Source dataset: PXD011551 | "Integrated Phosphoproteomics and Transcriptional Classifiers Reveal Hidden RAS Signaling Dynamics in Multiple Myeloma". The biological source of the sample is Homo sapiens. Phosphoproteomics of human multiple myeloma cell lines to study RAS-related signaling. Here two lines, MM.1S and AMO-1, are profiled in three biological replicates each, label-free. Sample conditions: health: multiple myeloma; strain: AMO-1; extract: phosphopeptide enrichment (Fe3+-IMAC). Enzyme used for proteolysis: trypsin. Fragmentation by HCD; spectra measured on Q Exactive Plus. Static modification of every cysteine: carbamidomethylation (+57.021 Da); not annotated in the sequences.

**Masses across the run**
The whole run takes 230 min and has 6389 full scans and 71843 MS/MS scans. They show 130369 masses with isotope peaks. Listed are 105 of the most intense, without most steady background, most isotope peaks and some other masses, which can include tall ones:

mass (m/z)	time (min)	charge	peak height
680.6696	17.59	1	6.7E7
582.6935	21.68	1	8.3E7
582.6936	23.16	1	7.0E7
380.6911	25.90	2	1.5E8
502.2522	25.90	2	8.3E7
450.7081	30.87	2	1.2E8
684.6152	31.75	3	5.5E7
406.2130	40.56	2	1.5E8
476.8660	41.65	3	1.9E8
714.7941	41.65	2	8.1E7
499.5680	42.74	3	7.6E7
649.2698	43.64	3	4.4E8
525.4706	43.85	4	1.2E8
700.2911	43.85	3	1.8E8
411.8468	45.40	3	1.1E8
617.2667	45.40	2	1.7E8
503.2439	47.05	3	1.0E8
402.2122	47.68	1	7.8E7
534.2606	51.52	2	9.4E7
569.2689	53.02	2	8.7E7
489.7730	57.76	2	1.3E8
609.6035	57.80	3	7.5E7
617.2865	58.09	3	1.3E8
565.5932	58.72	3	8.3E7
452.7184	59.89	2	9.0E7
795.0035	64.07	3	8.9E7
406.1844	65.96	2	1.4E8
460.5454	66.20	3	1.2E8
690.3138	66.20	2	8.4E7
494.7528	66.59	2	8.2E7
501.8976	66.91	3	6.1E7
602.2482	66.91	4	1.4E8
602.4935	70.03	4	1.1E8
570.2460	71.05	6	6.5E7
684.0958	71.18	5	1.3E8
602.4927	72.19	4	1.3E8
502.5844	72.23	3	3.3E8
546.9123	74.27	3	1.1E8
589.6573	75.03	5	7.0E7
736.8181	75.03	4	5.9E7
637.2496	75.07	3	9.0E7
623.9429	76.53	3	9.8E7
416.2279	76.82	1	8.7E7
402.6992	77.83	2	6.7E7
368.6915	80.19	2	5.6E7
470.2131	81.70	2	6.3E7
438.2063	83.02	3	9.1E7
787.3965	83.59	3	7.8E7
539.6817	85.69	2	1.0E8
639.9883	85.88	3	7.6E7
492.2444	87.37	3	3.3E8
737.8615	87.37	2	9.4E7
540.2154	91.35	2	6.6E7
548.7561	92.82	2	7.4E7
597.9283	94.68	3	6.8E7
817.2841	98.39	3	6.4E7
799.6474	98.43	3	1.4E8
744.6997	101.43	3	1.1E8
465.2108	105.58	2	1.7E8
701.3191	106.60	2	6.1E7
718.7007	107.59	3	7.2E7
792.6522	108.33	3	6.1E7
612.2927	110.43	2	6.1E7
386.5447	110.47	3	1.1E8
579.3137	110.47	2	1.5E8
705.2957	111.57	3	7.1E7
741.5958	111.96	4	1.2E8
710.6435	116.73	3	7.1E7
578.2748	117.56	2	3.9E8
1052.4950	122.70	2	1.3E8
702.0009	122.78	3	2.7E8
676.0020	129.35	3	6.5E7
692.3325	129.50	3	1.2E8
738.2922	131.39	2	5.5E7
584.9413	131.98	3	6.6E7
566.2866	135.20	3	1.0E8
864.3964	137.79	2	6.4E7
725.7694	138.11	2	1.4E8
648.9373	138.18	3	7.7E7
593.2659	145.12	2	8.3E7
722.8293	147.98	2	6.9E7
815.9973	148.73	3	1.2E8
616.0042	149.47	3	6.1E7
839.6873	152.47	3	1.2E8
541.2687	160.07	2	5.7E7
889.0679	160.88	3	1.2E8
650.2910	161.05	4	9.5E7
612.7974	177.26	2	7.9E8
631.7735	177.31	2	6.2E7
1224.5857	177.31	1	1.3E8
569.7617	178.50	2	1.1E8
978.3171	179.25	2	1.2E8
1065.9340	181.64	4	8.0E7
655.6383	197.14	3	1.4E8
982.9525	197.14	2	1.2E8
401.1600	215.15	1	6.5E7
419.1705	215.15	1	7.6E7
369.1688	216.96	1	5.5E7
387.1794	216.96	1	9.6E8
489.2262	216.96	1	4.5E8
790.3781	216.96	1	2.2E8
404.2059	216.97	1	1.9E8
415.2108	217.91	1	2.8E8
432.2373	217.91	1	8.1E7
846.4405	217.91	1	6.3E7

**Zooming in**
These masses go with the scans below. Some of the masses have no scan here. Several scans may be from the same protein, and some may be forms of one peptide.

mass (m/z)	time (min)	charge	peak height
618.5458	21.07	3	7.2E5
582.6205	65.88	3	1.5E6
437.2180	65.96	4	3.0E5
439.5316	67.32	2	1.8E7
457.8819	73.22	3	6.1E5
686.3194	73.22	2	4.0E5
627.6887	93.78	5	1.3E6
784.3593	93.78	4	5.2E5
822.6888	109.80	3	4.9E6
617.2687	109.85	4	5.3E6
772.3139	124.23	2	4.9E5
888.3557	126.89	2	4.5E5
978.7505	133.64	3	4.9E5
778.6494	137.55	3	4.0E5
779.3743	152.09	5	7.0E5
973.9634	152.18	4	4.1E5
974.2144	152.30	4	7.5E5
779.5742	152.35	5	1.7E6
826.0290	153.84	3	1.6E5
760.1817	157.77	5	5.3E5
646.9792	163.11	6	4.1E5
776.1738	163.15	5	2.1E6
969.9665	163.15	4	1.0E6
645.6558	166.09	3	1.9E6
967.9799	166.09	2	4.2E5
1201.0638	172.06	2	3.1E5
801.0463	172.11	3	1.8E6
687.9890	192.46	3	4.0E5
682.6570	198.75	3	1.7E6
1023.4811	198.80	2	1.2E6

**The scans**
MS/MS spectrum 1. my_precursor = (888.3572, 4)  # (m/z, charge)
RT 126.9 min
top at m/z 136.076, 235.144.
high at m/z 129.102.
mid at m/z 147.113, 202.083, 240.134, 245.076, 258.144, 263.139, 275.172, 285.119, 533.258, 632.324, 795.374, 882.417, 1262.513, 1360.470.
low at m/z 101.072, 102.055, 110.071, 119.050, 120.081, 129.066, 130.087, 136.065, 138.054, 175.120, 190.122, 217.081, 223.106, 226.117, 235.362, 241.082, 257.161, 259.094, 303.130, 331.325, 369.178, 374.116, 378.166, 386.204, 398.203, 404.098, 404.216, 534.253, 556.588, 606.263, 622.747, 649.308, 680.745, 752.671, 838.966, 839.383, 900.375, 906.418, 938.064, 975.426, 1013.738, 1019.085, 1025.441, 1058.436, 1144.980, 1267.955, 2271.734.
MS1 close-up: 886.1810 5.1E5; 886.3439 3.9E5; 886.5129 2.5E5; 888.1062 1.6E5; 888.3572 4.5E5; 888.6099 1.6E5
Fragment annotation: Q immonium 101.07 | E immonium 102.06 | H immonium 110.07 | y1-H2O 129.10 | y1-NH3 130.09 | Y immonium 136.08 | y1 147.11 | int(SN) 202.08 | int(DE-CO) 217.08 | a2 235.14 | int(EE-H2O) 241.08 | int(DE) 245.08 | y2-H2O 257.16 | y2-NH3 258.14 | int(EE) 259.09 | b2 263.14 | y2 275.17 | int(TSN-H2O) 285.12 | int(TSN) 303.13 | b3 378.17 | y3-H2O 386.20 | y6(2+) 398.20 | y3 404.22 | y4 533.26 | y5 632.32 | y7 882.42
Suggested sequence: YVDEENS[Phospho]DGETSNHRLQETS[Phospho]SQSYVEEQK via the M+2 peak (confidence 10%); or YVDEENSDGETS[Phospho]NHRLQETS[Phospho]SQSYVEEQK via the M+2 peak (confidence 10%); or YVDEENS[Phospho]DGETSNHRLQETSS[Phospho]QSYVEEQK via the M+2 peak (confidence 10%); or YVDEENSDGETSNHRLQETS[Phospho]S[Phospho]QSYVEEQK via the M+2 peak (confidence 10%); or other (confidence 60%)
The doubt is over which residue is modified.
Source protein: Protein KRI1 homolog (KRI1, Q8N9T8), if the peptide is right

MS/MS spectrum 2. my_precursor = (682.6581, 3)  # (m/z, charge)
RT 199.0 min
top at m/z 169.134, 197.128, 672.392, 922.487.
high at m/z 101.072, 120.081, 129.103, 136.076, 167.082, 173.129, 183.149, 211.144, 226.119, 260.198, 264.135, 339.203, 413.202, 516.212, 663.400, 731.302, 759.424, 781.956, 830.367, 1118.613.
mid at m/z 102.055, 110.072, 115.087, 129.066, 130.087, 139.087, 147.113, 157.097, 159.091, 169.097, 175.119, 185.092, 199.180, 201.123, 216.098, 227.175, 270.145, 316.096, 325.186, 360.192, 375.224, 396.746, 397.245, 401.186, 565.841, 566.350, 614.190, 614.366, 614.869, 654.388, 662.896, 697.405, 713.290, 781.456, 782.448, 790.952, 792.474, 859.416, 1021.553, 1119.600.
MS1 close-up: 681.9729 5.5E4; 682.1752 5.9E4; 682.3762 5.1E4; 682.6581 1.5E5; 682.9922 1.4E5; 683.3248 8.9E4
Fragment annotation: Q immonium 101.07 | y1-H2O 129.10 | y1-NH3 130.09 | Y immonium 136.08 | y1 147.11 | a2 173.13 | b2 201.12 | y2 260.20 | b3-H3PO4 270.15 | int(QVP) 325.19 | int(PVY) 360.19 | y3 375.22 | b4-H3PO4 401.19 | int(PSID) 413.20 | b5-H3PO4 516.21 | b5 614.19 | y6-H2O 654.39 | y6 672.39 | b7-H3PO4 731.30 | y7 759.42 | b8-H3PO4 830.37 | y8 922.49 | y9 1021.55 | y10 1118.61
Suggested sequence: SLS[Phospho]MDSQVPVYSPSIDLK (confidence 90%); or S[Phospho]LSMDSQVPVYSPSIDLK (confidence 5%)
The doubt is over which residue is modified.
Source protein: Zinc finger and BTB domain-containing protein 21 (ZBTB21, Q9ULJ3)

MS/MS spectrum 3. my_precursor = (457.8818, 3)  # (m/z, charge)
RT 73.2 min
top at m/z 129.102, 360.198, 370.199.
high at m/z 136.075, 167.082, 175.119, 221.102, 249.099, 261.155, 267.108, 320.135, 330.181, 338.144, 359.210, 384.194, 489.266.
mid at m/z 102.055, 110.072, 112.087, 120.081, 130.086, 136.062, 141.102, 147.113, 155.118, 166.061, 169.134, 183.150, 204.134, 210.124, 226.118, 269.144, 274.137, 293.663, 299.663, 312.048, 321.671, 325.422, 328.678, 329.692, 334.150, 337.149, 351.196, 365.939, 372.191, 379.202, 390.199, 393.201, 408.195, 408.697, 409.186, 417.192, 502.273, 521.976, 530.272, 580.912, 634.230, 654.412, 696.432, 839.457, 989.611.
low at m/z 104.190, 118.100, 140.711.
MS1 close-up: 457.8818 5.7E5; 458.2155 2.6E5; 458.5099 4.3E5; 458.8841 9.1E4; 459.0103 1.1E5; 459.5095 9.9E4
Fragment annotation: a1 102.06 | H immonium 110.07 | y1-H2O 129.10 | y1-NH3 130.09 | y1 147.11 | b2-H2O 249.10 | y2 261.16 | b2 267.11 | y5(2+) 293.66 | b3-H2O 320.14 | b3 338.14 | y3-H2O 372.19 | y3 390.20 | b8-H3PO4(2+) 393.20 | b4-H2O 417.19 | y4 489.27 | b5-H2O 530.27 | y8-H3PO4 839.46
Suggested sequence: EHAPLAS[Phospho]PVENK (confidence 99%)
Source protein: Zinc finger and BTB domain-containing protein 21 (ZBTB21, Q9ULJ3)

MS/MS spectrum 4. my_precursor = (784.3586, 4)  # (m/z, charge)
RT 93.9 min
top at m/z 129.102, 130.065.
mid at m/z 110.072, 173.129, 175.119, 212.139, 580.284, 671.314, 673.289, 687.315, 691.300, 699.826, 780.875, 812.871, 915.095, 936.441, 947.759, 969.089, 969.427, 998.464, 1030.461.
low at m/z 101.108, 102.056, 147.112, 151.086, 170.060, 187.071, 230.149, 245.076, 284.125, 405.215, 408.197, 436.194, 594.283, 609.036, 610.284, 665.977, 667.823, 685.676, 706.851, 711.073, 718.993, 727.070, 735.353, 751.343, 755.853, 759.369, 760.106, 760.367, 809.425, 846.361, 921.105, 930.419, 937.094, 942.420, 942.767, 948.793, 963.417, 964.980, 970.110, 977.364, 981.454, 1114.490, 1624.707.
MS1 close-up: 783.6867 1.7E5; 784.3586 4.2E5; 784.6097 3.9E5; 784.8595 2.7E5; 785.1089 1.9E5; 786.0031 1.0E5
Fragment annotation: a1 101.11 | E immonium 102.06 | H immonium 110.07 | y1 175.12 | b2-H2O 212.14 | b2 230.15 | int(PEG) 284.13 | b8-H3PO4(2+) 405.22 | int(PGSGH) 436.19 | y10(2+) 594.28 | y13-CH4SO(2+) 667.82 | y12(2+) 671.31 | b14(2+) 687.32 | y13-NH3(2+) 691.30 | y13(2+) 699.83 | b15-H3PO4(2+) 706.85 | y28(4+) 727.07 | y6 751.34 | b15(2+) 755.85 | y15-CH4SO(2+) 780.88 | b8-H3PO4 809.43 | y15(2+) 812.87 | y28(3+) 969.09 | y28(3+) iso1 969.43 | y20-CH4SO(2+) 998.46 | y20(2+) 1030.46 | y22(2+) 1114.49 | y15 1624.71
Suggested sequence: KTPEGRAS[Phospho]PAPGSGHPEGPGAHLDM[Oxidation]NSLDR (confidence 85%); or other (confidence 15%)
Source protein: Mitochondrial import receptor subunit TOM70 (TOMM70, O94826)

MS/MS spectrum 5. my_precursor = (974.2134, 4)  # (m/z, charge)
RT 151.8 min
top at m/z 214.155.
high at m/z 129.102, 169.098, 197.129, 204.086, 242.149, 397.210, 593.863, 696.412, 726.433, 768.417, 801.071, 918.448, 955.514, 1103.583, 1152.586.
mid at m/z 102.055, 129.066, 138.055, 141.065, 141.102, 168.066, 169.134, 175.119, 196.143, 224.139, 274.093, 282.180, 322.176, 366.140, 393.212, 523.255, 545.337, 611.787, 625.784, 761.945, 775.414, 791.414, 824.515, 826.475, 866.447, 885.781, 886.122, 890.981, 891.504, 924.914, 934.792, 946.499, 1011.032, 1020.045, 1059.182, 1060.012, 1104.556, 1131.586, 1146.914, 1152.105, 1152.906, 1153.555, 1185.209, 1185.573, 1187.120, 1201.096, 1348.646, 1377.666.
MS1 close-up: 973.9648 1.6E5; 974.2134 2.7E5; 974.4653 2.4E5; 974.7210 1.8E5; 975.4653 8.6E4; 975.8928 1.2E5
Fragment annotation: E immonium 102.06 | int(PA-CO) 141.10 | int(PA) 169.10 | int(PV-CO) 169.13 | y1 175.12 | int(PV) 197.13 | a2 214.16 | b2-H2O 224.14 | b2 242.15 | int(LPA) 282.18 | b3-NH3 322.18 | b4-NH3 393.21 | int(PALD) 397.21 | int(PPAQE) 523.26 | y9(2+) 545.34 | y10(2+) 593.86 | y6 696.41 | y13-H3PO4(2+) 726.43 | y14-H3PO4(2+) 761.95 | y13(2+) 775.41 | y21(3+) 801.07 | y7 824.52 | y15-H3PO4(2+) 826.48 | y15-H2O(2+) 866.45 | y16-H3PO4(2+) 890.98 | y17-H3PO4(2+) 955.51 | y18-NH3(2+) 1060.01 | y20-H3PO4(2+) 1103.58 | y21-H3PO4(2+) 1152.11 | y20(2+) 1152.59 | y32(3+) 1185.57 | y21(2+) 1201.10 | y24-H3PO4(2+) 1348.65
Suggested sequence: QLPALDGSLM[Oxidation]GPES[Phospho]PPAQEEEAPVS[Phospho]PHKKPAPQKR via the M+1 peak (confidence 65%); or QLPALDGS[Phospho]LM[Oxidation]GPESPPAQEEEAPVS[Phospho]PHKKPAPQKR via the M+1 peak (confidence 20%)
The doubt is over which residue is modified.
Source protein: Protein KRI1 homolog (KRI1, Q8N9T8)

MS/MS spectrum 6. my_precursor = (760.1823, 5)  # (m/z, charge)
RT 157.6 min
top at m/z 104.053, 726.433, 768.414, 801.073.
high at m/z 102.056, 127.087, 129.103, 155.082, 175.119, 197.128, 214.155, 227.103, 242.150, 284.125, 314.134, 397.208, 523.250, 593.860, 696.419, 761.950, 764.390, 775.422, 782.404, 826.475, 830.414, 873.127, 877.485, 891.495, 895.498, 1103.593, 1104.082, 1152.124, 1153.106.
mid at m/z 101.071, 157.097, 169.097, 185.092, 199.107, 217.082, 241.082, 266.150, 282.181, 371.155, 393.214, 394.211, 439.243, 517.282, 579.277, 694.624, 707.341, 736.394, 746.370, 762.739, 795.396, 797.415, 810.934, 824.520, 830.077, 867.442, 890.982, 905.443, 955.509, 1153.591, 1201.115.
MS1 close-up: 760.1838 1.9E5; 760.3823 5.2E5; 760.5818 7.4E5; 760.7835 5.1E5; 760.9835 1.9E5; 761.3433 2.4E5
Fragment annotation: a1 101.07 | E immonium 102.06 | M immonium 104.05 | int(GP-CO) 127.09 | int(GP) 155.08 | int(SP-CO) 157.10 | int(PA) 169.10 | y1 175.12 | int(SP) 185.09 | int(PV) 197.13 | int(PE-CO) 199.11 | a2 214.16 | int(ES) 217.08 | int(PE) 227.10 | b2 242.15 | int(PPA) 266.15 | int(LPA) 282.18 | int(GPE) 284.13 | int(PES) 314.13 | int(GPES) 371.16 | b4-NH3 393.21 | int(PPAQ) 394.21 | int(PALD) 397.21 | y13(3+) 517.28 | int(PPAQE) 523.25 | int(PESPPA) 579.28 | y10(2+) 593.86 | y6 696.42 | y13-H3PO4(2+) 726.43 | y14-H3PO4(2+) 761.95 | b8-H2O 764.39 | y13(2+) 775.42 | b8 782.40 | y21(3+) 801.07 | y14(2+) 810.93 | y7 824.52 | y15-H3PO4(2+) 826.48 | y22(3+) 830.08 | y22(3+) iso1 830.41 | b9-H2O 877.49 | y16-H3PO4(2+) 890.98 | b9 895.50 | y24(3+) 905.44 | y17-H3PO4(2+) 955.51 | y20-H3PO4(2+) 1103.59 | y21-H3PO4(2+) 1152.12 | y21(2+) 1201.12
Suggested sequence: QLPALDGSLMGPESPPAQEEEAPVS[Phospho]PHKKPAPQKR (confidence 90%)
Source protein: Protein KRI1 homolog (KRI1, Q8N9T8)

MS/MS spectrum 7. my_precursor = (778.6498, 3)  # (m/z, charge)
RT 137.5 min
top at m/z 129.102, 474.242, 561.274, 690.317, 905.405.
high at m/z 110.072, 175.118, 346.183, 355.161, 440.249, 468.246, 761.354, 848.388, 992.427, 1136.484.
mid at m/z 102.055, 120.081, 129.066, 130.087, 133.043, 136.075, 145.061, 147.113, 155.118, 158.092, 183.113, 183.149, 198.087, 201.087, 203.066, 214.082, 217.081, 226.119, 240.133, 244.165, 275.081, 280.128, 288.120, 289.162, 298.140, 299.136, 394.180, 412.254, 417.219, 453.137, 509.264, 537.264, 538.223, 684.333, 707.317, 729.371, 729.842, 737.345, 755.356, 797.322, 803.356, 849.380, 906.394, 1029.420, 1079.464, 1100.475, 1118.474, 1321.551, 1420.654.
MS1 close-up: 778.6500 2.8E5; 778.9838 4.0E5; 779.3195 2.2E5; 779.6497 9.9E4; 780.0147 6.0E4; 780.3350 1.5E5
Fragment annotation: E immonium 102.06 | int(GA) 129.07 | C(cam) immonium 133.04 | int(GS) 145.06 | y1-NH3 158.09 | y1 175.12 | b2-H3PO4 183.11 | int(EA) 201.09 | int(SE) 217.08 | int(CGG) 275.08 | int(SEA) 288.12 | y3 289.16 | b3-H3PO4 298.14 | y4 346.18 | b4-H3PO4 355.16 | y5 417.22 | b4 453.14 | b5-H3PO4 468.25 | y6 474.24 | y7 561.27 | y8 690.32 | b8-H3PO4 755.36 | y9 761.35 | y10 848.39 | y11 905.41 | y12 992.43 | b11-H3PO4 1029.42 | y13 1079.46 | b12-H3PO4 1100.48 | y14-H2O 1118.47 | y14 1136.48
Suggested sequence: S[Phospho]LDGLSEACGGAGSSGSAESGAGGGR (confidence 98%)
Source protein: BLOC-1-related complex subunit 6 (BORCS6, Q96GS4)

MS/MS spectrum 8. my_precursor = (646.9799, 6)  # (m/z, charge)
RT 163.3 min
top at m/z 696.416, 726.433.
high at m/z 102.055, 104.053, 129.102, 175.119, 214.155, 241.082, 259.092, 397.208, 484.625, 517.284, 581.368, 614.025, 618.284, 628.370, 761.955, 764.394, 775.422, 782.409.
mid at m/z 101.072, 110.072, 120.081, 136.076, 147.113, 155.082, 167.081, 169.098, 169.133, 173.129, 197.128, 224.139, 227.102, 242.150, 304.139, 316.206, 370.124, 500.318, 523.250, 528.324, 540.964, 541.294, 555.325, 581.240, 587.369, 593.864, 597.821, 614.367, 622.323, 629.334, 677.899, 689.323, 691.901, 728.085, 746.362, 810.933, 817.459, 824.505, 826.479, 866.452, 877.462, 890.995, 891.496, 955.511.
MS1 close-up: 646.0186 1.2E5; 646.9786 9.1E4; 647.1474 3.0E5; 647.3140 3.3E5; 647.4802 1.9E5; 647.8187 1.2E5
Against scan 6, this peptide measures about 79.96 Da heavier. Shared peaks include that scan's b8, y1, y6, y7, y10(2+), y13(2+), y13(3+) and y14(2+).
Fragment annotation: a1 101.07 | E immonium 102.06 | M immonium 104.05 | H immonium 110.07 | int(GP) 155.08 | int(PA) 169.10 | int(PV-CO) 169.13 | y1 175.12 | int(PV) 197.13 | a2 214.16 | b2-H2O 224.14 | int(PE) 227.10 | int(EE-H2O) 241.08 | b2 242.15 | int(EE) 259.09 | int(PALD) 397.21 | y13(3+) 517.28 | int(PPAQE) 523.25 | y4 528.32 | y14(3+) 540.96 | y14(3+) iso1 541.29 | y10(2+) 593.86 | y11-H3PO4(2+) 628.37 | y12-H3PO4(2+) 677.90 | y6 696.42 | y13-H3PO4(2+) 726.43 | y14-H3PO4(2+) 761.96 | b8-H2O 764.39 | y13(2+) 775.42 | b8 782.41 | y14(2+) 810.93 | y7 824.51 | y15-H3PO4(2+) 826.48 | y15-H2O(2+) 866.45 | y16-H3PO4(2+) 891.00 | y16-H3PO4(2+) iso1 891.50 | y17-H3PO4(2+) 955.51
Suggested sequence: QLPALDGSLMGPES[Phospho]PPAQEEEAPVS[Phospho]PHKKPAPQKR (confidence 75%); or QLPALDGS[Phospho]LMGPESPPAQEEEAPVS[Phospho]PHKKPAPQKR (confidence 10%)
The doubt is over which residue is modified.
Source protein: Protein KRI1 homolog (KRI1, Q8N9T8)

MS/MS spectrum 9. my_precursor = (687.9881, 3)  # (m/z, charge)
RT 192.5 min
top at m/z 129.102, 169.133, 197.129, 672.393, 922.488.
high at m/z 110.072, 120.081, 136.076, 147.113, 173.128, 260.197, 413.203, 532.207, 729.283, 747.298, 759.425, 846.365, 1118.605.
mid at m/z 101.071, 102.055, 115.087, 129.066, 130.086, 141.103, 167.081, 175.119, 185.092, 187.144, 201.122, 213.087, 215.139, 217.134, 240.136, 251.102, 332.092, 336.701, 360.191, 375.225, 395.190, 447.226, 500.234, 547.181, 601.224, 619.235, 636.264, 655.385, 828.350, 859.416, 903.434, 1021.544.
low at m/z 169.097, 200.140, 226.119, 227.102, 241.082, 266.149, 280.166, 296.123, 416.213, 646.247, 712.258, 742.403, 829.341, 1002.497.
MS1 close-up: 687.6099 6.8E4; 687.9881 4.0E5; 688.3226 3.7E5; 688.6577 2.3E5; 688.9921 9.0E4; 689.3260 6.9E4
Relative to scan 2, the neutral mass is about 15.99 Da heavier. Shared peaks include scan 2's b2, y1, y2, y3, y6, y7, y8 and y10.
Fragment annotation: Q immonium 101.07 | y1-H2O 129.10 | y1-NH3 130.09 | Y immonium 136.08 | y1 147.11 | int(SP-H2O) 167.08 | int(VP-CO) 169.13 | a2 173.13 | int(SP) 185.09 | int(VP) 197.13 | b2 201.12 | int(YS) 251.10 | y2 260.20 | y6(2+) 336.70 | int(PVY) 360.19 | y3 375.23 | int(PSID) 413.20 | int(PVYS) 447.23 | b5-H3PO4 532.21 | b6-H3PO4 619.24 | y6 672.39 | y7-NH3 742.40 | b7-H3PO4 747.30 | y7 759.43 | b8-H3PO4 846.37 | y8 922.49 | y10 1118.61
Suggested sequence: SLS[Phospho]M[Oxidation]DSQVPVYSPSIDLK (confidence 65%); or SLSM[Oxidation]DS[Phospho]QVPVYSPSIDLK (confidence 20%); or S[Phospho]LSM[Oxidation]DSQVPVYSPSIDLK (confidence 10%)
The doubt is over which residue is modified.
Source protein: Zinc finger and BTB domain-containing protein 21 (ZBTB21, Q9ULJ3)

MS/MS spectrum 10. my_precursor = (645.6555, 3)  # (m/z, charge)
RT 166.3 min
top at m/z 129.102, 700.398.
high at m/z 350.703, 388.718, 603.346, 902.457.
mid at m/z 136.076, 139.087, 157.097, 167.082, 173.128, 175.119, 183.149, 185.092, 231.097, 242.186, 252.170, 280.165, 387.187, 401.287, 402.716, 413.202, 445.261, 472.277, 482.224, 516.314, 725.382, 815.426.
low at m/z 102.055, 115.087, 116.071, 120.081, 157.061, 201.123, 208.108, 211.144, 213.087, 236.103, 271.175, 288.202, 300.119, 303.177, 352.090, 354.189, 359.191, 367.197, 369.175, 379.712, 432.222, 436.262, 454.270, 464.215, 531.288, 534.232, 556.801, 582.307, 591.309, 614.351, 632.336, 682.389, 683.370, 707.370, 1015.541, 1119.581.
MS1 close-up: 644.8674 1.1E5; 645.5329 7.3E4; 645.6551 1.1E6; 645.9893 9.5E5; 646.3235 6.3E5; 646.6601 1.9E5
Fragment annotation: E immonium 102.06 | int(PS-CO) 157.10 | int(PS-H2O) 167.08 | int(LS-CO) 173.13 | y1 175.12 | int(PL-CO) 183.15 | int(PS) 185.09 | int(LS) 201.12 | int(PL) 211.14 | int(DP) 213.09 | int(TE) 231.10 | b2 242.19 | y2-NH3 271.18 | y2 288.20 | int(SDP) 300.12 | y6(2+) 350.70 | int(PSS[Phospho]) 352.09 | int(KTE) 359.19 | y3 401.29 | int(PLSD) 413.20 | b4-H2O 454.27 | b4 472.28 | y4 516.31 | y10(2+) 556.80 | y11-H3PO4(2+) 591.31 | y5 603.35 | y6-H2O 682.39 | y6-NH3 683.37 | y6 700.40 | b7-H3PO4 725.38 | y7 815.43 | y8 902.46 | y9 1015.54
Suggested sequence: IKTEPSS[Phospho]PLSDPSDIIR (confidence 90%); or IKTEPS[Phospho]SPLSDPSDIIR (confidence 5%)
The doubt is over which residue is modified.
Source protein: Zinc finger and BTB domain-containing protein 21 (ZBTB21, Q9ULJ3)

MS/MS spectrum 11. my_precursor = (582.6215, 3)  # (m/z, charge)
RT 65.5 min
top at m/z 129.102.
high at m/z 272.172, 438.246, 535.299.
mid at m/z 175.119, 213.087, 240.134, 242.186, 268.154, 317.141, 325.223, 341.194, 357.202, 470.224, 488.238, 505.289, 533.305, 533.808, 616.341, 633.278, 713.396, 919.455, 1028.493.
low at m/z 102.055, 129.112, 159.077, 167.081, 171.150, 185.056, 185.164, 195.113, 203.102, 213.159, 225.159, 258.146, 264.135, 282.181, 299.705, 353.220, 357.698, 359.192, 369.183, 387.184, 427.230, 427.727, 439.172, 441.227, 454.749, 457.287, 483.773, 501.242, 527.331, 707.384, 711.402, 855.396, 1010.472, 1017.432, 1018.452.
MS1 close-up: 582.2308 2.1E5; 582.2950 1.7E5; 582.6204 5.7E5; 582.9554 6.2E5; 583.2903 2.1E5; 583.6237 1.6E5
Fragment annotation: E immonium 102.06 | R immonium 129.11 | y1 175.12 | int(PP) 195.11 | int(PD) 213.09 | b2-NH3 225.16 | int(EK-H2O) 240.13 | b2 242.19 | int(EK) 258.15 | y5-H3PO4(2+) 268.15 | y2 272.17 | y5(2+) 317.14 | b3-H2O 325.22 | y3-H3PO4 341.19 | int(KTE) 359.19 | int(EKE) 387.18 | y4-H3PO4 438.25 | y3 439.17 | int(KEPD) 470.22 | int(TEKE) 488.24 | y5-H3PO4 535.30 | y5 633.28 | y7-H3PO4 707.38 | b6-H2O 711.40 | y9-H3PO4 919.46 | y9 1017.43
Suggested sequence: LKTEKEPDATPPS[Phospho]PR (confidence 98%)
Source protein: DNA excision repair protein ERCC-5 (ERCC5, P28715)

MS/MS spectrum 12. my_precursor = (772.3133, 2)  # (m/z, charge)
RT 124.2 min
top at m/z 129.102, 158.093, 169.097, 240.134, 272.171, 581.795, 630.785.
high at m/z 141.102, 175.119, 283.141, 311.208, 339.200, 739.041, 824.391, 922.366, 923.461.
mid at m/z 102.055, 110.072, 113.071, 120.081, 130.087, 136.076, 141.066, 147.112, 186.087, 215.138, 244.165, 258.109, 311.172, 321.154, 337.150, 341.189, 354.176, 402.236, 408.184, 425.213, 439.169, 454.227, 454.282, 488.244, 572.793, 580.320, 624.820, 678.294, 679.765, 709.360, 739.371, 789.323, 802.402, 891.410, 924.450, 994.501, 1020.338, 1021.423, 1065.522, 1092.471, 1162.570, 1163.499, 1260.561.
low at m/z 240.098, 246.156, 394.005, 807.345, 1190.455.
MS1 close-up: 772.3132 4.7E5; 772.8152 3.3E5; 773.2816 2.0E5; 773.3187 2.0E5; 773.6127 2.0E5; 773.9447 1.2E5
Fragment annotation: E immonium 102.06 | a2 158.09 | y1 175.12 | b2 186.09 | int(APA) 240.13 | y2 272.17 | b3 283.14 | int(APAA) 311.17 | b4-NH3 337.15 | int(PAAV) 339.20 | y3-H3PO4 341.19 | b4 354.18 | b5-NH3 408.18 | b5 425.21 | y3 439.17 | int(PAAVD) 454.23 | y12-H3PO4(2+) 630.79 | y6-H3PO4 678.29 | y12(2+) 679.77 | y7-H3PO4 807.35 | y8-H3PO4 922.37 | y8 1020.34 | y9-H3PO4 1021.42 | y10-H3PO4 1092.47 | y11-H3PO4 1163.50 | y10 1190.46 | y12-H3PO4 1260.56
Suggested sequence: NAPAAVDEGS[Phospho]IS[Phospho]PR (confidence 99%)
Source protein: DNA excision repair protein ERCC-5 (ERCC5, P28715)

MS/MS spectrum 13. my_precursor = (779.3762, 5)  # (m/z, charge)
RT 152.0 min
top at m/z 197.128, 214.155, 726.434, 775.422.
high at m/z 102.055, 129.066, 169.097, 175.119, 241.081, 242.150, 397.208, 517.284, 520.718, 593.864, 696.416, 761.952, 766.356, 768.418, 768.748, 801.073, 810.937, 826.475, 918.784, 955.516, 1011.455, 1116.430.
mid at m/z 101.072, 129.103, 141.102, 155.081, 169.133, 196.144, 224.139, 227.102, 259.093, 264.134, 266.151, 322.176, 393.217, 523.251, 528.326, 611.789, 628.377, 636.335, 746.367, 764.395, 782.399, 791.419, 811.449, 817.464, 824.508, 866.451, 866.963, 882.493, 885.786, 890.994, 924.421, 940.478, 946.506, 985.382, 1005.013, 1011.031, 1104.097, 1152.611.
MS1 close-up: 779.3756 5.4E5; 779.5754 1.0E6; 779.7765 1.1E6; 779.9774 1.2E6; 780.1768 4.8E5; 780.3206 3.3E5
Compared with scan 6, the neutral mass is about 95.97 Da heavier. Shared peaks include scan 6's y1, y6, y7, y10(2+), y13(2+), y13(3+), y14(2+) and y21(3+).
Fragment annotation: a1 101.07 | E immonium 102.06 | int(PA-CO) 141.10 | int(GP) 155.08 | int(PA) 169.10 | int(PV-CO) 169.13 | y1 175.12 | int(PV) 197.13 | a2 214.16 | b2-H2O 224.14 | int(PE) 227.10 | int(EE-H2O) 241.08 | b2 242.15 | int(EE) 259.09 | int(PPA) 266.15 | b3-NH3 322.18 | b4-NH3 393.22 | int(PALD) 397.21 | y13(3+) 517.28 | int(PPAQE) 523.25 | y4 528.33 | y10(2+) 593.86 | y11-H3PO4(2+) 628.38 | y6 696.42 | y13-H3PO4(2+) 726.43 | y14-H3PO4(2+) 761.95 | b8-H2O 764.40 | y13(2+) 775.42 | b8 782.40 | y21(3+) 801.07 | y14(2+) 810.94 | y7 824.51 | y15-H3PO4(2+) 826.48 | y15-H2O(2+) 866.45 | y16-H3PO4(2+) 890.99 | y17-H3PO4(2+) 955.52
Suggested sequence: QLPALDGSLM[Oxidation]GPES[Phospho]PPAQEEEAPVS[Phospho]PHKKPAPQKR (confidence 85%); or QLPALDGS[Phospho]LM[Oxidation]GPESPPAQEEEAPVS[Phospho]PHKKPAPQKR (confidence 5%)
The doubt is over which residue is modified.
Source protein: Protein KRI1 homolog (KRI1, Q8N9T8)

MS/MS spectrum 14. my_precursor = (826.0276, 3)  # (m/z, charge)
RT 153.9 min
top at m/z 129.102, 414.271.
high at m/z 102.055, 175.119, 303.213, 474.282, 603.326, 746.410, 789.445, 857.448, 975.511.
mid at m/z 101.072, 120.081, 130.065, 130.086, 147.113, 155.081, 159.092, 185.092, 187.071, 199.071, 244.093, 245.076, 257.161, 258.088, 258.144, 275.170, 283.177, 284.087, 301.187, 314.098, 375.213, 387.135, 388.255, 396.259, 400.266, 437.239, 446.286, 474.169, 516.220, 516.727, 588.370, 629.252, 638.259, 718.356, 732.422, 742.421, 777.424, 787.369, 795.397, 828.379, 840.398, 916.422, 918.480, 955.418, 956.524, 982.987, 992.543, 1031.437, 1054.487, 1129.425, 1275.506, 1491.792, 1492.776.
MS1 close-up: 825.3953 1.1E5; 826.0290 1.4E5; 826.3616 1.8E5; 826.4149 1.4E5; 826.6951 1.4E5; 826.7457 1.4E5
Fragment annotation: Q immonium 101.07 | E immonium 102.06 | F immonium 120.08 | y1-H2O 129.10 | y1-NH3 130.09 | y1 147.11 | int(DGA) 244.09 | y2-H2O 257.16 | y2-NH3 258.14 | y2 275.17 | b3 375.21 | y3 388.26 | a4 446.29 | b4 474.28 | b9-H3PO4(2+) 516.22 | b9-H3PO4(2+) iso1 516.73 | y5 588.37 | b5 603.33 | b11-H3PO4(2+) 638.26 | b6 718.36 | y7 732.42 | b7-H3PO4 787.37 | y8 789.45 | b8-H3PO4 916.42 | y9 918.48 | y10 975.51 | b9-H3PO4 1031.44 | b9 1129.43 | b11-H3PO4 1275.51
Suggested sequence: RAFVEDS[Phospho]EDEDGAGEGGSSLLQK (confidence 99%)
Source protein: Protein KRI1 homolog (KRI1, Q8N9T8)

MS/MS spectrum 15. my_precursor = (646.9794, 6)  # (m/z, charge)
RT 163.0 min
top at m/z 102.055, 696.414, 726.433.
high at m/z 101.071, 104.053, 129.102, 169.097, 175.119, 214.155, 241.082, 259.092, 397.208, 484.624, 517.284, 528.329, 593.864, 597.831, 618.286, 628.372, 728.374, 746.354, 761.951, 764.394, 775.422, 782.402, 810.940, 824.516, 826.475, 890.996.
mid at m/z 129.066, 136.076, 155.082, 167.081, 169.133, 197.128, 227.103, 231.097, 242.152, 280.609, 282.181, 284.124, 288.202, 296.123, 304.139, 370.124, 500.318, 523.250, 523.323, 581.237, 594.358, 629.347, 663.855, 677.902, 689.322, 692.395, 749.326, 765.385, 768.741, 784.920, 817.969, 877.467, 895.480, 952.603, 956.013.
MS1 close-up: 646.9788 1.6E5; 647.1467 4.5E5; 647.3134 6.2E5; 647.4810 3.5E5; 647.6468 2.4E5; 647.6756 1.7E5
Compared with scan 6, the neutral mass is about 79.96 Da heavier. Recurring here: that scan's b9, y1, y6, y7, y10(2+), y13(2+), y13(3+) and y14(2+).
Fragment annotation: a1 101.07 | E immonium 102.06 | M immonium 104.05 | int(GP) 155.08 | int(PA) 169.10 | int(PV-CO) 169.13 | y1 175.12 | int(PV) 197.13 | a2 214.16 | int(PE) 227.10 | int(EE-CO) 231.10 | int(EE-H2O) 241.08 | b2 242.15 | int(EE) 259.09 | int(LPA) 282.18 | int(GPE) 284.12 | int(PALD) 397.21 | y13(3+) 517.28 | int(PPAQE) 523.25 | b5 523.32 | y4 528.33 | y10(2+) 593.86 | y11-H3PO4(2+) 628.37 | y12-H3PO4(2+) 677.90 | y6 696.41 | y13-H3PO4(2+) 726.43 | y14-H3PO4(2+) 761.95 | b8-H2O 764.39 | b8-NH3 765.39 | y13(2+) 775.42 | b8 782.40 | y14(2+) 810.94 | y7 824.52 | y15-H3PO4(2+) 826.48 | b9-H2O 877.47 | y16-H3PO4(2+) 891.00 | b9 895.48 | y8 952.60
Suggested sequence: QLPALDGSLMGPES[Phospho]PPAQEEEAPVS[Phospho]PHKKPAPQKR (confidence 90%)
Source protein: Protein KRI1 homolog (KRI1, Q8N9T8)

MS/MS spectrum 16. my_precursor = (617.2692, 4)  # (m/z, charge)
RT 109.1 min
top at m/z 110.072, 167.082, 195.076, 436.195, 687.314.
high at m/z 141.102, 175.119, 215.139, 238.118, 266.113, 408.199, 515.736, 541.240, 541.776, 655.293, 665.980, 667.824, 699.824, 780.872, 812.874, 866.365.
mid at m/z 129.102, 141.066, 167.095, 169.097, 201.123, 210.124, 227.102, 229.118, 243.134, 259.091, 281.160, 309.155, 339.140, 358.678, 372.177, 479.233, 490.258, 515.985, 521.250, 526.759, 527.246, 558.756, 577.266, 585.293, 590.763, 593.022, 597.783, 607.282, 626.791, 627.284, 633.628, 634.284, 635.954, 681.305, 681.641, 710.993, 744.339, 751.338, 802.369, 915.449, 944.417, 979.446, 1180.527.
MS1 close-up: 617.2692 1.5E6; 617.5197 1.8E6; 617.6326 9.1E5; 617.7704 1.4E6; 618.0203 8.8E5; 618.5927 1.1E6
Against scan 4, the neutral mass is about 668.36 Da lighter. Shared peaks include scan 4's y1, y6, y13(2+) and y15(2+).
Fragment annotation: H immonium 110.07 | b2-H3PO4 141.07 | y1 175.12 | b3-H3PO4 238.12 | b4-H3PO4 309.16 | int(GSGH) 339.14 | int(PGSGH) 436.20 | y4 490.26 | y9-CH4SO(2+) 526.76 | y9(2+) 558.76 | b8-H3PO4 607.28 | b15-H3PO4(2+) 626.79 | y18(3+) 635.95 | y13-CH4SO(2+) 667.82 | y20(3+) 687.31 | y13(2+) 699.82 | y21(3+) 710.99 | b9-H3PO4 744.34 | y6 751.34 | y15-CH4SO(2+) 780.87 | y7-CH4SO 802.37 | y15(2+) 812.87 | y7 866.37 | y8-CH4SO 915.45 | y18-H2O(2+) 944.42 | y8 979.45
Suggested sequence: AS[Phospho]PAPGSGHPEGPGAHLDM[Oxidation]NSLDR (confidence 90%); or ASPAPGS[Phospho]GHPEGPGAHLDM[Oxidation]NSLDR (confidence 10%)
The doubt is over which residue is modified.
Source protein: Mitochondrial import receptor subunit TOM70 (TOMM70, O94826)

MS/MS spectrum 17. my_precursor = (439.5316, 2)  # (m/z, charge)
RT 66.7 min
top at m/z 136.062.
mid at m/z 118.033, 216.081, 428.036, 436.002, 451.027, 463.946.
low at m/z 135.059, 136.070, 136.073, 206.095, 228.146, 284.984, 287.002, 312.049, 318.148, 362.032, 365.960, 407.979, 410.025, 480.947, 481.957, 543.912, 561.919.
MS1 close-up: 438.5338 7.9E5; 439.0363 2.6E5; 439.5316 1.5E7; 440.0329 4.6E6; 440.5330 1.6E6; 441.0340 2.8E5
Fragment annotation: none
Suggested sequence: unknown

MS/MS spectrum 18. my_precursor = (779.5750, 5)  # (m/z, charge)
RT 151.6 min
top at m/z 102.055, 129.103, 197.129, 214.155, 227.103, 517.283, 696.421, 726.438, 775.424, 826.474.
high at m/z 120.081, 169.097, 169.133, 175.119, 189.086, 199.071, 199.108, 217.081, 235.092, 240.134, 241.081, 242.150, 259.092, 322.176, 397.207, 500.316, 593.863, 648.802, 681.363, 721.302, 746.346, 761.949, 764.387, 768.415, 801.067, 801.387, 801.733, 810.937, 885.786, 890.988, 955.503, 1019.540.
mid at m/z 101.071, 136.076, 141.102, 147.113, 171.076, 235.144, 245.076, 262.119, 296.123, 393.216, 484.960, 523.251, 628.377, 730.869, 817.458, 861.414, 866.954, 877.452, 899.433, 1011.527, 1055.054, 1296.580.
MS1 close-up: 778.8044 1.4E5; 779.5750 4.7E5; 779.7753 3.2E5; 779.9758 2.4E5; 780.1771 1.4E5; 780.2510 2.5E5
Fragment annotation: a1 101.07 | E immonium 102.06 | int(PA-CO) 141.10 | int(PA) 169.10 | int(PV-CO) 169.13 | y1 175.12 | int(PV) 197.13 | int(PE-CO) 199.11 | a2 214.16 | int(PE) 227.10 | int(EE-H2O) 241.08 | b2 242.15 | int(EE) 259.09 | b3-NH3 322.18 | b4-NH3 393.22 | int(PALD) 397.21 | y13(3+) 517.28 | int(PPAQE) 523.25 | y10(2+) 593.86 | y11-H3PO4(2+) 628.38 | y6 696.42 | y13-H3PO4(2+) 726.44 | y14-H3PO4(2+) 761.95 | b8-H2O 764.39 | y13(2+) 775.42 | y21(3+) 801.07 | y14(2+) 810.94 | y15-H3PO4(2+) 826.47 | y15-NH3(2+) 866.95 | y16-H3PO4(2+) 890.99 | y17-H3PO4(2+) 955.50 | y18-H3PO4(2+) 1019.54 | y19-H3PO4(2+) 1055.05
Suggested sequence: QLPALDGSLM[Oxidation]GPES[Phospho]PPAQEEEAPVS[Phospho]PHKKPAPQKR via the M+1 peak (confidence 70%); or QLPALDGS[Phospho]LM[Oxidation]GPESPPAQEEEAPVS[Phospho]PHKKPAPQKR via the M+1 peak (confidence 20%)
The doubt is over which residue is modified.
Source protein: Protein KRI1 homolog (KRI1, Q8N9T8)

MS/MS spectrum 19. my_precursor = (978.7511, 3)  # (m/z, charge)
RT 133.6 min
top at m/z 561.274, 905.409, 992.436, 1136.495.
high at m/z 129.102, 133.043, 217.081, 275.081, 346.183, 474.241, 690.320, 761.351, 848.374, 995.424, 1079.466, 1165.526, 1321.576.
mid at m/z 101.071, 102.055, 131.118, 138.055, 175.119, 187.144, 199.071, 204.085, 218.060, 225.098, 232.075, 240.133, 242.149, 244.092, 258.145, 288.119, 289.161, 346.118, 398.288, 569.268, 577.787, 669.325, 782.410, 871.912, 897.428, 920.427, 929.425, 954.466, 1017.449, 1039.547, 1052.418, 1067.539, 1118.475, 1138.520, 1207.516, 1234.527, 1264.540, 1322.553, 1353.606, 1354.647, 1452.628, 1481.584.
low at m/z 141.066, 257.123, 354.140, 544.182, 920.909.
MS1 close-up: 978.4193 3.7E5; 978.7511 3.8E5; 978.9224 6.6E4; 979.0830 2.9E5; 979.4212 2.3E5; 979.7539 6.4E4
Fragment annotation: Q immonium 101.07 | E immonium 102.06 | C(cam) immonium 133.04 | y1 175.12 | int(SE-H2O) 199.07 | int(SE) 217.08 | int(CG) 218.06 | int(AC) 232.08 | int(GLS-H2O) 240.13 | b2 242.15 | int(QD) 244.09 | int(GLS) 258.15 | int(CGG) 275.08 | int(SEA) 288.12 | y3 289.16 | int(ACGG) 346.12 | y4 346.18 | y6 474.24 | y7 561.27 | b11-H3PO4(2+) 577.79 | b6-H3PO4 669.33 | y8 690.32 | y9 761.35 | b7-H3PO4 782.41 | y10 848.37 | b8-H3PO4 897.43 | y11 905.41 | b9-H3PO4 954.47 | y12 992.44 | b8 995.42 | b10-H3PO4 1067.54 | y13 1079.47 | y14-H2O 1118.48 | y14 1136.50 | b10 1165.53 | y15 1207.52 | b11-H2O 1234.53 | y16 1264.54 | y17 1321.58 | b13-H3PO4 1354.65 | b13 1452.63 | y18 1481.58
Suggested sequence: LQDS[Phospho]RSLDGLSEACGGAGSSGSAESGAGGGR via the M+1 peak (confidence 60%); or LQDSRS[Phospho]LDGLSEACGGAGSSGSAESGAGGGR via the M+1 peak (confidence 35%)
The doubt is over which residue is modified.
Source protein: BLOC-1-related complex subunit 6 (BORCS6, Q96GS4)

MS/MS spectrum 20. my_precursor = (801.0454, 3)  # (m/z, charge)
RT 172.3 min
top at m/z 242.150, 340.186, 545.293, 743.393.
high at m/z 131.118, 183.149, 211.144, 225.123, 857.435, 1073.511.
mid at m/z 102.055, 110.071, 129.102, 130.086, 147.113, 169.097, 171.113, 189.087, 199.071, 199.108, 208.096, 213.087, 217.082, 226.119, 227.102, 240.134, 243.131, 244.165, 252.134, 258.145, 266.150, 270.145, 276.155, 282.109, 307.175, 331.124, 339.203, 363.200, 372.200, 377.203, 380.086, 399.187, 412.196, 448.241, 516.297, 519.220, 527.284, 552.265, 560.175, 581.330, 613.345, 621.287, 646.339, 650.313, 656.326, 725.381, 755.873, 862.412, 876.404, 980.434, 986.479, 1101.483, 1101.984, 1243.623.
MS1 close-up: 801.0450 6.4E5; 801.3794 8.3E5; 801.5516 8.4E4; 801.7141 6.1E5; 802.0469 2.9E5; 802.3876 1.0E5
Fragment annotation: E immonium 102.06 | y1-H2O 129.10 | y1-NH3 130.09 | y1 147.11 | int(PA) 169.10 | int(GL) 171.11 | int(PL-CO) 183.15 | int(SE-CO) 189.09 | int(SE-H2O) 199.07 | int(PT) 199.11 | int(PL) 211.14 | int(PD) 213.09 | int(SE) 217.08 | b2-NH3 225.12 | int(QP) 226.12 | int(EP) 227.10 | b2 242.15 | int(TPA-H2O) 252.13 | y2-H2O 258.15 | int(TPA) 270.15 | y2 276.16 | int(SEN) 331.12 | b3 339.20 | int(PLE) 340.19 | y7(2+) 372.20 | y3 377.20 | int(PDS[Phospho]) 380.09 | int(PATE) 399.19 | y4 448.24 | y5-H2O 527.28 | y5 545.29 | int(PLEPD) 552.27 | b5 581.33 | y6 646.34 | y7-H2O 725.38 | y7 743.39 | y15-H3PO4(2+) 755.87 | y8 857.44 | y9 986.48 | y10 1073.51 | y12 1243.62
Suggested sequence: IQPLEPDS[Phospho]PTGLSENPTPATEK (confidence 90%); or IQPLEPDSPT[Phospho]GLSENPTPATEK (confidence 10%)
The doubt is over which residue is modified.
Source protein: Zinc finger and BTB domain-containing protein 21 (ZBTB21, Q9ULJ3)

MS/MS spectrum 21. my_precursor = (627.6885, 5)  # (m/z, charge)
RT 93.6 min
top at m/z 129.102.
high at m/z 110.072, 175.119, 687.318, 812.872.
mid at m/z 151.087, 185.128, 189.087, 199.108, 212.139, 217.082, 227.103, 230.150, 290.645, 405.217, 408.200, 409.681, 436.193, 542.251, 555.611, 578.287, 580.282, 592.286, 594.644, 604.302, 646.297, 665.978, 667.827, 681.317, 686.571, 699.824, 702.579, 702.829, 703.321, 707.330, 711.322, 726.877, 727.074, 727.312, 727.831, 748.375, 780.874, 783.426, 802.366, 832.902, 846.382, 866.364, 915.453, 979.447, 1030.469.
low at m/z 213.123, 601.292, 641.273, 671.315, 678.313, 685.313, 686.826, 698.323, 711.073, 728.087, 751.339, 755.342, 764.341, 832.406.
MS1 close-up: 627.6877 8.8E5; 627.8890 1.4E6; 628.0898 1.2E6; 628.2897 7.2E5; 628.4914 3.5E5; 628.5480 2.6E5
The same neutral mass as scan 4, in a different charge state and at about the same time. The peaks in common include that scan's b2, b14(2+), y1, y6, y12(2+), y13(2+), y15(2+) and y20(2+).
Fragment annotation: H immonium 110.07 | y1 175.12 | b2-H2O 212.14 | b2-NH3 213.12 | b2 230.15 | b8-H3PO4(2+) 405.22 | int(PGSGH) 436.19 | y15(3+) 542.25 | y5 604.30 | y13-CH4SO(2+) 667.83 | y12(2+) 671.32 | b14-H2O(2+) 678.31 | b14(2+) 687.32 | y13(2+) 699.82 | y6 751.34 | y14-H2O(2+) 755.34 | y14(2+) 764.34 | y15-CH4SO(2+) 780.87 | y7-CH4SO 802.37 | y15(2+) 812.87 | y7 866.36 | y8-CH4SO 915.45 | y8 979.45 | y20(2+) 1030.47
Suggested sequence: KTPEGRAS[Phospho]PAPGSGHPEGPGAHLDM[Oxidation]NSLDR (confidence 90%)
Source protein: Mitochondrial import receptor subunit TOM70 (TOMM70, O94826)

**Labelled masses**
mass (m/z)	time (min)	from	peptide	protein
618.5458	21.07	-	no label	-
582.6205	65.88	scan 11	LKTEKEPDATPPS[Phospho]PR	ERCC5
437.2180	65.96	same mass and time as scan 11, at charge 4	LKTEKEPDATPPS[Phospho]PR	ERCC5
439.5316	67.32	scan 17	no label	-
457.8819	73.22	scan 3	EHAPLAS[Phospho]PVENK	ZBTB21
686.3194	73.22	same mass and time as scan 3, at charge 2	EHAPLAS[Phospho]PVENK	ZBTB21
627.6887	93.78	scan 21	KTPEGRAS[Phospho]PAPGSGHPEGPGAHLDM[Oxidation]NSLDR	TOMM70
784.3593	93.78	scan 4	KTPEGRAS[Phospho]PAPGSGHPEGPGAHLDM[Oxidation]NSLDR	TOMM70
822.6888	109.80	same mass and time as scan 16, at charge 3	AS[Phospho]PAPGSGHPEGPGAHLDM[Oxidation]NSLDR (site uncertain)	TOMM70
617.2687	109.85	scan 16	AS[Phospho]PAPGSGHPEGPGAHLDM[Oxidation]NSLDR (site uncertain)	TOMM70
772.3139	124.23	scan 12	NAPAAVDEGS[Phospho]IS[Phospho]PR	ERCC5
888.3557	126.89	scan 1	YVDEENS[Phospho]DGETSNHRLQETS[Phospho]SQSYVEEQK via the M+2 peak (only a guess)	KRI1, if the peptide is right
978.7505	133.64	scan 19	LQDS[Phospho]RSLDGLSEACGGAGSSGSAESGAGGGR via the M+1 peak (site uncertain)	BORCS6
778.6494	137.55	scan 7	S[Phospho]LDGLSEACGGAGSSGSAESGAGGGR	BORCS6
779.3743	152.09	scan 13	QLPALDGSLM[Oxidation]GPES[Phospho]PPAQEEEAPVS[Phospho]PHKKPAPQKR (site uncertain)	KRI1
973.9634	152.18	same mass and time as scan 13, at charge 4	QLPALDGSLM[Oxidation]GPES[Phospho]PPAQEEEAPVS[Phospho]PHKKPAPQKR (site uncertain)	KRI1
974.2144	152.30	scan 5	QLPALDGSLM[Oxidation]GPES[Phospho]PPAQEEEAPVS[Phospho]PHKKPAPQKR via the M+1 peak (site uncertain)	KRI1
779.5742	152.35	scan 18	QLPALDGSLM[Oxidation]GPES[Phospho]PPAQEEEAPVS[Phospho]PHKKPAPQKR via the M+1 peak (site uncertain)	KRI1
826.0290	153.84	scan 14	RAFVEDS[Phospho]EDEDGAGEGGSSLLQK	KRI1
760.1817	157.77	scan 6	QLPALDGSLMGPESPPAQEEEAPVS[Phospho]PHKKPAPQKR	KRI1
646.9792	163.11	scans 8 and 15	QLPALDGSLMGPES[Phospho]PPAQEEEAPVS[Phospho]PHKKPAPQKR	KRI1
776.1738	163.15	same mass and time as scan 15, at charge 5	QLPALDGSLMGPES[Phospho]PPAQEEEAPVS[Phospho]PHKKPAPQKR	KRI1
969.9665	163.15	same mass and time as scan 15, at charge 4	QLPALDGSLMGPES[Phospho]PPAQEEEAPVS[Phospho]PHKKPAPQKR	KRI1
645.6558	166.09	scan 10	IKTEPSS[Phospho]PLSDPSDIIR (site uncertain)	ZBTB21
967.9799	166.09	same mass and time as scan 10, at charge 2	IKTEPSS[Phospho]PLSDPSDIIR (site uncertain)	ZBTB21
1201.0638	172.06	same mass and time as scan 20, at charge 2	IQPLEPDS[Phospho]PTGLSENPTPATEK (site uncertain)	ZBTB21
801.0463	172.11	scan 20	IQPLEPDS[Phospho]PTGLSENPTPATEK (site uncertain)	ZBTB21
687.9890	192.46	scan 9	SLS[Phospho]M[Oxidation]DSQVPVYSPSIDLK (site uncertain)	ZBTB21
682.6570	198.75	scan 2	SLS[Phospho]MDSQVPVYSPSIDLK (site uncertain)	ZBTB21
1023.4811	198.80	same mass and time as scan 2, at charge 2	SLS[Phospho]MDSQVPVYSPSIDLK (site uncertain)	ZBTB21

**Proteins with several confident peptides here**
- Scans 2, 3, 9, 10 and 20: 4 peptides of Zinc finger and BTB domain-containing protein 21 (ZBTB21, Q9ULJ3). These scans cover residues 343-360, 429-445, 708-719 and 996-1017 of its 1066 residues.
- Scans 4, 16 and 21: 2 peptides of Mitochondrial import receptor subunit TOM70 (TOMM70, O94826). These scans cover residues 84-113 of its 608 residues.
- Scans 5, 6, 8, 13, 14, 15 and 18: 2 peptides of Protein KRI1 homolog (KRI1, Q8N9T8). These scans cover residues 165-187 and 615-649 of its 703 residues. Scan 1 may belong here too.
- Scans 7 and 19: 2 peptides of BLOC-1-related complex subunit 6 (BORCS6, Q96GS4). These scans cover residues 163-193 of its 357 residues.
- Scans 11 and 12: 2 peptides of DNA excision repair protein ERCC-5 (ERCC5, P28715). These scans cover residues 329-343 and 373-386 of its 1186 residues.